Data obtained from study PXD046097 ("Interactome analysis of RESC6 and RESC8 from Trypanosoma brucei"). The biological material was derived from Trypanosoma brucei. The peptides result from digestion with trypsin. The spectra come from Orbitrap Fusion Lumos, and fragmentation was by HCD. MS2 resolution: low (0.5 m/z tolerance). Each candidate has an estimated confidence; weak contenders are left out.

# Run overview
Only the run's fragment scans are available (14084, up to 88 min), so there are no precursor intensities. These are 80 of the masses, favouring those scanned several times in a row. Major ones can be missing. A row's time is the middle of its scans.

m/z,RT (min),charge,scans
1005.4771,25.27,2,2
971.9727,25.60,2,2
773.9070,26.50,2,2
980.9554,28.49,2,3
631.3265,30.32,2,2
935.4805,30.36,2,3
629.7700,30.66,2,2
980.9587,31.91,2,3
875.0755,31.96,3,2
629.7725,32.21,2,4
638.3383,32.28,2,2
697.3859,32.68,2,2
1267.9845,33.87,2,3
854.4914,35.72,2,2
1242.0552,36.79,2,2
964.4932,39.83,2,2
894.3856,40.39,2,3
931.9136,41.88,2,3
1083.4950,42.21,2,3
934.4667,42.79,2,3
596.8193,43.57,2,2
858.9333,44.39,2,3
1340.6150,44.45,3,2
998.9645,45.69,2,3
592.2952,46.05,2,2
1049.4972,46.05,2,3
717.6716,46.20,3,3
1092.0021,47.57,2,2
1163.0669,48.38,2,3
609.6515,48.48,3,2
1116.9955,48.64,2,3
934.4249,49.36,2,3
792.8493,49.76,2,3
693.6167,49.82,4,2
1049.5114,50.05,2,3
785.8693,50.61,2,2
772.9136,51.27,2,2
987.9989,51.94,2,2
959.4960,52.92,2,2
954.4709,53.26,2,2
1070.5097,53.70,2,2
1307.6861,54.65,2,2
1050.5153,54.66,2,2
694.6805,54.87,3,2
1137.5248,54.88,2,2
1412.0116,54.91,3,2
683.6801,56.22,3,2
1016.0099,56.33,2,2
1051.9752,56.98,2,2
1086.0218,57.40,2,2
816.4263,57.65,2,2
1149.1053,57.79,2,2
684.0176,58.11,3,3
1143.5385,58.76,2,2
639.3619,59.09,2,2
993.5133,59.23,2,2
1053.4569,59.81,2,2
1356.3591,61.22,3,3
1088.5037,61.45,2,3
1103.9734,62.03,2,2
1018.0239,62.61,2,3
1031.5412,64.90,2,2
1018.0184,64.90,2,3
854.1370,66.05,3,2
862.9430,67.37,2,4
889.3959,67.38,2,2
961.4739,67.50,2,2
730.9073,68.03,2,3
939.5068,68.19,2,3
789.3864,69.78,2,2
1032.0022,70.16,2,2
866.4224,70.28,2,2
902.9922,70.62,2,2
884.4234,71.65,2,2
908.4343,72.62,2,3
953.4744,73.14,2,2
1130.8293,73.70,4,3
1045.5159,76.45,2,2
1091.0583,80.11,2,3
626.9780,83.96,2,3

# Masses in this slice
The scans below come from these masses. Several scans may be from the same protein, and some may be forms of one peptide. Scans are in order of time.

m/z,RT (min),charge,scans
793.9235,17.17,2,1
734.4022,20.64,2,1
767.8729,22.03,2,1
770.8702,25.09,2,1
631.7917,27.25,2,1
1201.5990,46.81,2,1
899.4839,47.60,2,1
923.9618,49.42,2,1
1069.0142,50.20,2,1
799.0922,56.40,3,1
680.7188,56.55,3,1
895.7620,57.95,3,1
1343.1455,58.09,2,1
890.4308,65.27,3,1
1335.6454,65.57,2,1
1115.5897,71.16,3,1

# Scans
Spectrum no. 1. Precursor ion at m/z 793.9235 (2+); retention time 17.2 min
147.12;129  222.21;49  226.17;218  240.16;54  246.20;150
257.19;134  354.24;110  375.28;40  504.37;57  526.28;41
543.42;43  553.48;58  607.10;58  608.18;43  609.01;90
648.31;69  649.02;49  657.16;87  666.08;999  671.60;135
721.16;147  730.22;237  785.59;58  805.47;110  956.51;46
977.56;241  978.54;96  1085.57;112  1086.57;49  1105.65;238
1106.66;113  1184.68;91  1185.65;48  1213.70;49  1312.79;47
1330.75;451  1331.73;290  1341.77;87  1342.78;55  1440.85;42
Interpreted peaks: {"147.12": "y1", "246.20": "y2", "375.28": "y3", "504.37": "y4", "805.47": "y7", "977.56": "y9", "1105.65": "y10", "553.48": "y10++", "1330.75": "y12", "666.08": "y12++", "730.22": "y13++", "257.19": "b2", "354.24": "b3", "607.10": "b11++", "1341.77": "b12", "671.60": "b12++", "1312.79": "y12-H2O", "657.16": "y12-H2O++", "240.16": "b2-NH3", "1184.68": "a11", "721.16": "b13++ or y13-H2O++", "978.54": "y9 iso1", "1106.66": "y10 iso1", "1331.73": "y12 iso1", "1342.78": "b12 iso1"}
Sequence: KKPQKGDATEEEVK, 0.99
From: 60S ribosomal protein L13 (Tb03.3K10.380, Q57V55)

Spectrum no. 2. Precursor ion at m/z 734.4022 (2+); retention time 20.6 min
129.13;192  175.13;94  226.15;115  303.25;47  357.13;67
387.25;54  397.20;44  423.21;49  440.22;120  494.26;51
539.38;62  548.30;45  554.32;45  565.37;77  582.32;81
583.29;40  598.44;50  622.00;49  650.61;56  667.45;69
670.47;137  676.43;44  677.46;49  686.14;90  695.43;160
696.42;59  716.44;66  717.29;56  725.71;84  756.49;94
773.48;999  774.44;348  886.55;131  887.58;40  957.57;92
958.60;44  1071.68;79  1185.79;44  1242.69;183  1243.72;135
Interpreted peaks: {"175.13": "y1", "303.25": "y2", "440.22": "y3", "539.38": "y4", "676.43": "y5", "773.48": "y6", "387.25": "y6++", "886.55": "y7", "957.57": "y8", "1071.68": "y9", "1185.79": "y10", "1242.69": "y11", "622.00": "y11++", "686.14": "y12++", "226.15": "b2", "397.20": "b4", "582.32": "b6", "695.43": "b7", "423.21": "y3-NH3", "756.49": "y6-NH3", "494.26": "b5-NH3", "565.37": "b6-NH3", "677.46": "b7-H2O", "554.32": "a6", "667.45": "a7", "725.71": "precursor-H2O++", "583.29": "b6 iso1", "696.42": "b7 iso1", "774.44": "y6 iso1", "887.58": "y7 iso1", "958.60": "y8 iso1", "1243.72": "y11 iso1"}
Sequence: PKGNNAIPHVHQR, 0.98
From: 60S ribosomal protein L13 (Tb03.3K10.380, Q57V55)

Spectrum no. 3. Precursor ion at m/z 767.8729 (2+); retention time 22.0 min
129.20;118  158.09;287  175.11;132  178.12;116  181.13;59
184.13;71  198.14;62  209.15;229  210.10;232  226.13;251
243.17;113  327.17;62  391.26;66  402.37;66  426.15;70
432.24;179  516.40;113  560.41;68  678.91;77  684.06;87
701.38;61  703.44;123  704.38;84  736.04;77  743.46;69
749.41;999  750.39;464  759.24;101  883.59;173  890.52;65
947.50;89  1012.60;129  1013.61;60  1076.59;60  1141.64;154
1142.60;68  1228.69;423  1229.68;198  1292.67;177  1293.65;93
Interpreted peaks: {"175.11": "y1", "402.37": "y3", "516.40": "y4", "743.46": "y6", "890.52": "y7", "947.50": "y8", "1076.59": "y9", "1292.67": "y11", "243.17": "b2", "158.09": "y1-NH3", "226.13": "b2-NH3", "560.41": "a5", "1293.65": "y11 iso1"}
Sequence: NKSEEGM(+15.99)NINVQR, 0.99
From: 60S ribosomal protein L13 (Tb03.3K10.380, Q57V55)

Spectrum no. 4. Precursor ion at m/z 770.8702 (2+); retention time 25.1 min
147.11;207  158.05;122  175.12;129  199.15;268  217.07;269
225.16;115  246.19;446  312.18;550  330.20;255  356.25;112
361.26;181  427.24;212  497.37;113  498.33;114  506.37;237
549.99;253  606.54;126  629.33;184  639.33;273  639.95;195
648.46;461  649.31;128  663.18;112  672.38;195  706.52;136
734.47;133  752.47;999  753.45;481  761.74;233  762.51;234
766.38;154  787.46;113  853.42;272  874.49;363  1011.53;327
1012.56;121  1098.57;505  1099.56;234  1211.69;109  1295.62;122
Interpreted peaks: {"147.11": "y1", "246.19": "y2", "361.26": "y3", "498.33": "y4", "672.38": "y6", "787.46": "y7", "874.49": "y8", "1011.53": "y9", "506.37": "y9++", "1098.57": "y10", "549.99": "y10++", "1211.69": "y11", "606.54": "y11++", "663.18": "y12++", "706.52": "y13++", "217.07": "b2", "330.20": "b3", "1295.62": "b12", "648.46": "b12++", "497.37": "y9-H2O++", "199.15": "b2-H2O", "312.18": "b3-H2O", "639.33": "a6 or b12-H2O++", "761.74": "precursor-H2O++", "1012.56": "y9 iso1", "1099.56": "y10 iso1"}
Sequence: ESLLSHSDSSHDVK, 0.99
From: Trans sialidase, putative (Tb05.29K2.440, Q57VW9)

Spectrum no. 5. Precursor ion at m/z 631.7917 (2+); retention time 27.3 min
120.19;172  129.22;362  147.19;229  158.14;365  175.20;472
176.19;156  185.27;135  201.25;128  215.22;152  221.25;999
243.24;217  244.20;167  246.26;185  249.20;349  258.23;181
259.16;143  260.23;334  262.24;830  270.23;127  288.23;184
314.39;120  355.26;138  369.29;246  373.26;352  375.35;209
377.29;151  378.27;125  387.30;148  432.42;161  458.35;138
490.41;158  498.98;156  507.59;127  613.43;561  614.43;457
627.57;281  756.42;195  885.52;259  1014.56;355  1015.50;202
Interpreted peaks: {"175.20": "y1", "262.24": "y2", "377.29": "y3", "490.41": "y4", "314.39": "y5++", "756.42": "y6", "885.52": "y7", "1014.56": "y8", "249.20": "b2", "378.27": "b3", "387.30": "b6++", "158.14": "y1-NH3", "498.98": "y8-H2O++", "221.25": "a2", "120.19": "Imm-F", "1015.50": "y8 iso1"}
Sequence: TFEEEHLDSR, 0.99
From: Uncharacterized protein (Tb11.01.6740, Q381S5)

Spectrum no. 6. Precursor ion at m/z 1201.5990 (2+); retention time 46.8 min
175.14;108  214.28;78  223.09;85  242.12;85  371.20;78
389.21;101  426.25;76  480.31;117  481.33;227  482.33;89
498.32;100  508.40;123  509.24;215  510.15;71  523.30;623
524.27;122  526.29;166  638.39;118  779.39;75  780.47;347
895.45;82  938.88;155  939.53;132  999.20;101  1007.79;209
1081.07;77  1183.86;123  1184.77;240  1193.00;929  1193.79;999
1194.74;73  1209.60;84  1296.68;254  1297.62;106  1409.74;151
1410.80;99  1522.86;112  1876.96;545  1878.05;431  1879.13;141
Interpreted peaks: {"175.14": "y1", "523.30": "y4", "638.39": "y5", "780.47": "y7", "895.45": "y8", "1209.60": "y11", "1296.68": "y12", "1409.74": "y13", "1522.86": "y14", "1876.96": "y17", "938.88": "y17++", "1007.79": "y18++", "1081.07": "y19++", "242.12": "b2", "389.21": "b3", "526.29": "b4", "1193.79": "b10", "371.20": "b3-H2O", "508.40": "b4-H2O", "509.24": "b4-NH3", "214.28": "a2", "498.32": "a4", "1193.00": "precursor-H2O++", "510.15": "b4-NH3 iso1", "524.27": "y4 iso1", "1194.74": "b10 iso1", "1297.62": "y12 iso1", "1410.80": "y13 iso1", "1878.05": "y17 iso1"}
Sequence: QLFHPEQLISGKEDAAN(+0.98)NYAR, 0.85 / QLFHPEQLISGKEDAANN(+0.98)YAR, 0.10
The site of the modification is ambiguous.
From: Tubulin alpha chain (TB927.1.2340, Q4GYY5)

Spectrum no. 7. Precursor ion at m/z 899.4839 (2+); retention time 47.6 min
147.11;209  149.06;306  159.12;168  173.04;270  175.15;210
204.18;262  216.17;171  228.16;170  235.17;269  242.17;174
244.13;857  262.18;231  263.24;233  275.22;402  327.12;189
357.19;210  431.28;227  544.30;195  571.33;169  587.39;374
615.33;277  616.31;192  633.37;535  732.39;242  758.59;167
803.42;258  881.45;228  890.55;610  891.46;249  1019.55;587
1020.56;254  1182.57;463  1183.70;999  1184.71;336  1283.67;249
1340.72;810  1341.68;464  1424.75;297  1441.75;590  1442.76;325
Interpreted peaks: {"147.11": "y1", "204.18": "y2", "275.22": "y3", "431.28": "y5", "544.30": "y6", "758.59": "y8", "1183.70": "y13", "263.24": "b2", "615.33": "b5", "571.33": "b11++", "1424.75": "b14", "357.19": "y4-NH3", "235.17": "a2", "587.39": "a5", "890.55": "precursor-H2O++", "1184.71": "y13 iso1"}
Sequence: YVSQHPGGVDTLLGVAGK, 0.99
From: Cytochrome b5, putative (Tb11.01.5225, Q382H2)

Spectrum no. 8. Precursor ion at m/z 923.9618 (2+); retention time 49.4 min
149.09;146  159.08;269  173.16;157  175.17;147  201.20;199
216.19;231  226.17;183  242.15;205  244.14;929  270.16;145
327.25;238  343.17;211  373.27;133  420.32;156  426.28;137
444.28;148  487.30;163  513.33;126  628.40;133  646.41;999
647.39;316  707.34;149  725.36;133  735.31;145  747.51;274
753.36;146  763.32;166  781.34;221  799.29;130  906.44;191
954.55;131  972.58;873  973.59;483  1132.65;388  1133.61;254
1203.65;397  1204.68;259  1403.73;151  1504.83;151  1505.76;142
Interpreted peaks: {"420.32": "y4", "646.41": "y6", "747.51": "y7", "972.58": "y9", "1132.65": "y10", "1203.65": "y11", "1403.73": "y13", "1504.83": "y14", "244.14": "b2", "343.17": "b3", "444.28": "b4", "628.40": "y6-H2O", "226.17": "b2-H2O", "426.28": "b4-H2O", "513.33": "b5-H2O", "216.19": "a2", "954.55": "b9-H2O or y9-H2O", "159.08": "Imm-W", "647.39": "y6 iso1", "973.59": "y9 iso1", "1133.61": "y10 iso1", "1204.68": "y11 iso1", "1505.76": "y14 iso1"}
Sequence: GWVTSLAC(+57.02)PQTPETATK, 0.99
From: Small ribosomal subunit protein RACK1 (P69103)

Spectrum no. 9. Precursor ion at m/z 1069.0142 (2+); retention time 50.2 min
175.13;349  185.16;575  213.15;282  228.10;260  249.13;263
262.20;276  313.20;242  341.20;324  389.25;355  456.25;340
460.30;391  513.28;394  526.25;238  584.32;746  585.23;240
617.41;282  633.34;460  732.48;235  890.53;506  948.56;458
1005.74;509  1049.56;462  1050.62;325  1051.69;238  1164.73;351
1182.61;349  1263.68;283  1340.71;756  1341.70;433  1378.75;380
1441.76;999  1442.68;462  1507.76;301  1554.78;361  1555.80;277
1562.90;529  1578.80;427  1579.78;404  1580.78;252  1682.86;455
Interpreted peaks: {"175.13": "y1", "617.41": "y5", "948.56": "y8", "1049.56": "y9", "1164.73": "y10", "1263.68": "y11", "1378.75": "y12", "1507.76": "y13", "1578.80": "y14", "389.25": "b3", "460.30": "b4", "513.28": "y4-NH3", "1340.71": "b13-NH3", "1050.62": "y9 iso1", "1341.70": "b13-NH3 iso1", "1579.78": "y14 iso1"}
Sequence: FLQAVAEDVDTPAYSPEER, 0.99
From: oxoglutarate dehydrogenase (succinyl-transferring) (Tb11.01.1740, Q383T1)

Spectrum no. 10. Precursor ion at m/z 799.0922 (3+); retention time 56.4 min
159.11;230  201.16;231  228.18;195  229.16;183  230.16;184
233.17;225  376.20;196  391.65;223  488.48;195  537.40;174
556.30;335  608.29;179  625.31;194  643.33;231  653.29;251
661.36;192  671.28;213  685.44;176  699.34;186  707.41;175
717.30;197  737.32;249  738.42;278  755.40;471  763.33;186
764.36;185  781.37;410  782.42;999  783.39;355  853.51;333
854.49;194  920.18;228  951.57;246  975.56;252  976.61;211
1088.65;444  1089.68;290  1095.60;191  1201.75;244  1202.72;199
Interpreted peaks: {"556.30": "y5", "685.44": "y6", "782.42": "y7", "853.51": "y8", "1095.60": "y10", "376.20": "b3", "975.56": "b8", "488.48": "b8++", "1088.65": "b9", "1201.75": "b10", "233.17": "a2", "783.39": "y7 iso1", "854.49": "y8 iso1", "1089.68": "b9 iso1", "1202.72": "b10 iso1"}
Sequence: IFDLENKDIIVELAPEHQGSK, 0.90
From: Small ribosomal subunit protein RACK1 (P69103)

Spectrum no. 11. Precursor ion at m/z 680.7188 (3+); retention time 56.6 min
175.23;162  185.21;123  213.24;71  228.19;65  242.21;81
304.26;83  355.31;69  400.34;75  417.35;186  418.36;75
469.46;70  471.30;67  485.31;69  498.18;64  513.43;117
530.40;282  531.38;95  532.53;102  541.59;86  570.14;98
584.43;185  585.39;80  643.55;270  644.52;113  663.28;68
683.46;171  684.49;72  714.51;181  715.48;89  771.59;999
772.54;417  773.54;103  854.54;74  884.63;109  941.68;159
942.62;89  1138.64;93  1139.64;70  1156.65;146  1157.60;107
Interpreted peaks: {"175.23": "y1", "304.26": "y2", "417.35": "y3", "530.40": "y4", "643.55": "y5", "714.51": "y6", "771.59": "y7", "884.63": "y8", "941.68": "y9", "471.30": "y9++", "213.24": "b2", "584.43": "b5", "683.46": "b6", "854.54": "b9", "1156.65": "b13", "400.34": "y3-NH3", "469.46": "b10-H2O++", "541.59": "b12-H2O++", "1138.64": "b13-H2O", "570.14": "b13-H2O++", "185.21": "a2", "485.31": "a4", "513.43": "b4 or y4-NH3", "531.38": "y4 iso1", "585.39": "b5 iso1", "644.52": "y5 iso1", "684.49": "b6 iso1", "715.48": "y6 iso1", "772.54": "y7 iso1", "942.62": "y9 iso1", "1139.64": "b13-H2O iso1", "1157.60": "b13 iso1"}
Sequence: LVYHAVGGGTGSGLGALLLER, 0.99
From: Tubulin alpha chain (TB927.1.2340, Q4GYY5)

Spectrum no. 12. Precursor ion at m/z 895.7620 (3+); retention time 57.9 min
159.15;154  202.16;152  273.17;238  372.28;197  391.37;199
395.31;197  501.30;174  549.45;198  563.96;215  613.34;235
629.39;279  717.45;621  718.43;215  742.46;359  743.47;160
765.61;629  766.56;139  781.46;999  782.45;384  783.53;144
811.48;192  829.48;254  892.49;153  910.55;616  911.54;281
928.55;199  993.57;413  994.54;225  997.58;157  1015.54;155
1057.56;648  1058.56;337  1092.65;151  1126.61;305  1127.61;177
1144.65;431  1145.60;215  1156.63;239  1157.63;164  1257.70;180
Interpreted peaks: {"395.31": "y3", "613.34": "y5", "781.46": "y7", "391.37": "y7++", "910.55": "y8", "1057.56": "y9", "1156.63": "y10", "372.28": "b3", "501.30": "b4", "629.39": "b5", "742.46": "b6", "829.48": "b7", "928.55": "b8", "1015.54": "b9", "1144.65": "b10", "1257.70": "b11", "765.61": "b14++", "892.49": "y8-H2O", "811.48": "b7-H2O", "997.58": "b9-H2O", "1126.61": "b10-H2O", "743.47": "b6 iso1", "782.45": "y7 iso1", "1058.56": "y9 iso1", "1145.60": "b10 iso1"}
Sequence: AYHEQLSVSEISNAVFEPASMM(+15.99)TK, 0.80 / AYHEQLSVSEISNAVFEPASM(+15.99)MTK, 0.20
The site of the modification is ambiguous.
From: Tubulin alpha chain (TB927.1.2340, Q4GYY5)

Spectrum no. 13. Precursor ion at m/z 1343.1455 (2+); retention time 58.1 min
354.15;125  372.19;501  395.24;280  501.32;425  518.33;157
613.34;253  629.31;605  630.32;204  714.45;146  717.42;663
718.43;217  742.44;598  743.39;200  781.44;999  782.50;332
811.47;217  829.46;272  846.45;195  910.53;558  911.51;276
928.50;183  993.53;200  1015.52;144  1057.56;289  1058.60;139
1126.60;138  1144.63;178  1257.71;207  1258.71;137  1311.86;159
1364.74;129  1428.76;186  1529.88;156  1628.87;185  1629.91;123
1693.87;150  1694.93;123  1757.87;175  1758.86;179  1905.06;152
Interpreted peaks: {"395.24": "y3", "613.34": "y5", "781.44": "y7", "1057.56": "y9", "1428.76": "y13", "1757.87": "y16", "372.19": "b3", "501.32": "b4", "629.31": "b5", "742.44": "b6", "829.46": "b7", "928.50": "b8", "1015.52": "b9", "1144.63": "b10", "1257.71": "b11", "1529.88": "b14", "1628.87": "b15", "1905.06": "b17", "354.15": "b3-H2O", "811.47": "b7-H2O", "1126.60": "b10-H2O", "714.45": "a6", "910.53": "y8 or b8-H2O", "630.32": "b5 iso1", "743.39": "b6 iso1", "782.50": "y7 iso1", "1058.60": "y9 iso1", "1258.71": "b11 iso1", "1629.91": "b15 iso1"}
Sequence: AYHEQLSVSEISNAVFEPASMM(+15.99)TK, 0.85 / AYHEQLSVSEISNAVFEPASM(+15.99)MTK, 0.10
The site of the modification is ambiguous.
From: Tubulin alpha chain (TB927.1.2340, Q4GYY5)

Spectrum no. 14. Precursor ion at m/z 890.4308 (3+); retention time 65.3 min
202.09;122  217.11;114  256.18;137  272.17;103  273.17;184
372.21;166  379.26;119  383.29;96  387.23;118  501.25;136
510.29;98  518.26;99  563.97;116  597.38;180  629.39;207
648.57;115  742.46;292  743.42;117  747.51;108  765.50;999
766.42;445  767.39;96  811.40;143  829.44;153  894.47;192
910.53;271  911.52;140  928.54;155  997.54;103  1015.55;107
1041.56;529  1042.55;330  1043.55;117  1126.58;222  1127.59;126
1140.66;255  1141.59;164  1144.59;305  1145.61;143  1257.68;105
Compared with scan 13, this peptide measures about 16.01 Da lighter. Recurring here: that scan's b4, b5, b6, b7, b8, b9, b10 and b11. Shifted by that mass: that scan's y3 to 379.26, y5 to 597.38, y9 to 1041.56.
Interpreted peaks: {"379.26": "y3", "510.29": "y4", "597.38": "y5", "383.29": "y7++", "894.47": "y8", "1041.56": "y9", "1140.66": "y10", "372.21": "b3", "501.25": "b4", "629.39": "b5", "742.46": "b6", "829.44": "b7", "928.54": "b8", "1015.55": "b9", "1144.59": "b10", "1257.68": "b11", "747.51": "y7-H2O", "217.11": "b2-H2O", "811.40": "b7-H2O", "910.53": "b8-H2O", "997.54": "b9-H2O", "1126.58": "b10-H2O", "765.50": "y7 or b14++", "743.42": "b6 iso1", "1042.55": "y9 iso1", "1141.59": "y10 iso1", "1145.61": "b10 iso1"}
Sequence: AYHEQLSVSEISNAVFEPASMMTK, 0.99
From: Tubulin alpha chain (TB927.1.2340, Q4GYY5)

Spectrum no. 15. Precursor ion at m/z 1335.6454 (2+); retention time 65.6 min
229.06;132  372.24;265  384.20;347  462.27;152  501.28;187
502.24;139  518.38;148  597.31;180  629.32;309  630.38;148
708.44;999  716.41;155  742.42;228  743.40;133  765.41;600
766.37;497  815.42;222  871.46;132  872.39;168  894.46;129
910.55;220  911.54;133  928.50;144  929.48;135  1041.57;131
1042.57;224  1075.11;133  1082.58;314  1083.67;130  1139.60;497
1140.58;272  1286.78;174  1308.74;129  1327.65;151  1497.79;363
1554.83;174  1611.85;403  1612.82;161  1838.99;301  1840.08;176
Interpreted peaks: {"597.31": "y5", "765.41": "y7", "894.46": "y8", "1041.57": "y9", "1140.58": "y10", "871.46": "y16++", "372.24": "b3", "501.28": "b4", "629.32": "b5", "742.42": "b6", "928.50": "b8", "1308.74": "y12-NH3", "910.55": "b8-H2O", "1327.65": "b12-NH3", "1611.85": "b15-NH3", "630.38": "b5 iso1", "743.40": "b6 iso1", "1612.82": "b15-NH3 iso1"}
Sequence: AYHEQLSVSEISNAVFEPASMMTK at M+1, 0.75 / AYHEQ(+0.98)LSVSEISNAVFEPASMMTK, 0.10 / anything else, 0.15
From: Tubulin alpha chain (TB927.1.2340, Q4GYY5), if the peptide is right

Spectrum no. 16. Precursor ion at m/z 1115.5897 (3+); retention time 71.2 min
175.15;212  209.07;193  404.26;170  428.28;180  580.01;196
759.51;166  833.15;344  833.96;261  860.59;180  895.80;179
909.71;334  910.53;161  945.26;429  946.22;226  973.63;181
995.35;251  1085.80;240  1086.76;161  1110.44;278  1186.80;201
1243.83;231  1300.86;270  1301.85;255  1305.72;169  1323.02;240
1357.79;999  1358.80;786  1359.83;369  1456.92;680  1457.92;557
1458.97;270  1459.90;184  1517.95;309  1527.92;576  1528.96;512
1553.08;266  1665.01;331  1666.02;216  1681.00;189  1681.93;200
Interpreted peaks: {"175.15": "y1", "1085.80": "y11", "1186.80": "y12", "1243.83": "y13", "1300.86": "y14", "1357.79": "y15", "1456.92": "y16", "1527.92": "y17", "1665.01": "y18", "833.15": "y18++", "428.28": "b4", "860.59": "b8", "973.63": "b9", "580.01": "b11++", "1305.72": "b12", "1517.95": "b14", "759.51": "b14++", "1681.00": "b15", "909.71": "b16++", "945.26": "b17++", "1086.76": "y11 iso1", "1301.85": "y14 iso1", "1358.80": "y15 iso1", "1457.92": "y16 iso1", "1528.96": "y17 iso1", "1666.02": "y18 iso1", "1681.93": "b15 iso1"}
Sequence: KLADNC(+57.02)TGLQGFLVYHAVGGGTGSGLGALLLER, 0.99
From: Tubulin alpha chain (TB927.1.2340, Q4GYY5)

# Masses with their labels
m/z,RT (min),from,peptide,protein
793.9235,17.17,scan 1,KKPQKGDATEEEVK,Tb03.3K10.380
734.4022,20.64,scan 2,PKGNNAIPHVHQR,Tb03.3K10.380
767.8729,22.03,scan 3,NKSEEGM(+15.99)NINVQR,Tb03.3K10.380
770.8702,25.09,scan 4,ESLLSHSDSSHDVK,Tb05.29K2.440
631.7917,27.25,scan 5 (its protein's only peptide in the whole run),TFEEEHLDSR,Uncharacterized protein (Q381S5) (rests on one peptide)
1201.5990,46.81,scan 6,QLFHPEQLISGKEDAAN(+0.98)NYAR (site uncertain),Tubulin alpha chain (Q4GYY5)
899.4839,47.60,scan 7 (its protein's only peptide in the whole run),YVSQHPGGVDTLLGVAGK,"Cytochrome b5, putative (Q382H2) (rests on one peptide)"
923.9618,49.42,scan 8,GWVTSLAC(+57.02)PQTPETATK,Small ribosomal subunit protein RACK1 (P69103)
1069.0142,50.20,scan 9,FLQAVAEDVDTPAYSPEER,oxoglutarate dehydrogenase (succinyl-transferring) (Q383T1)
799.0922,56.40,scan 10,IFDLENKDIIVELAPEHQGSK,Small ribosomal subunit protein RACK1 (P69103)
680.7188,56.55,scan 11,LVYHAVGGGTGSGLGALLLER,Tubulin alpha chain (Q4GYY5)
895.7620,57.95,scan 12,AYHEQLSVSEISNAVFEPASMM(+15.99)TK (site uncertain),Tubulin alpha chain (Q4GYY5)
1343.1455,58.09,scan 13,AYHEQLSVSEISNAVFEPASMM(+15.99)TK (site uncertain),Tubulin alpha chain (Q4GYY5)
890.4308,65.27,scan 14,AYHEQLSVSEISNAVFEPASMMTK,Tubulin alpha chain (Q4GYY5)
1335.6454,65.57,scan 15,AYHEQLSVSEISNAVFEPASMMTK at M+1 (uncertain),"Tubulin alpha chain (Q4GYY5), if the peptide is right"
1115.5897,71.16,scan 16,KLADNC(+57.02)TGLQGFLVYHAVGGGTGSGLGALLLER,Tubulin alpha chain (Q4GYY5)

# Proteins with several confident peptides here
- Scans 1, 2 and 3: 3 peptides of 60S ribosomal protein L13 (Tb03.3K10.380, Q57V55). These scans cover residues 13-25, 119-131 and 147-160 of its 229 residues.
- Scans 6, 11, 12, 13, 14 and 16: 4 peptides of Tubulin alpha chain (TB927.1.2340, Q4GYY5). These scans cover residues 85-105, 124-156 and 281-304 of its 451 residues. Scan 15 may belong here too.
- Scans 8 and 10: 2 peptides of Small ribosomal subunit protein RACK1 (P69103). These scans cover residues 14-30 and 262-282 of its 318 residues.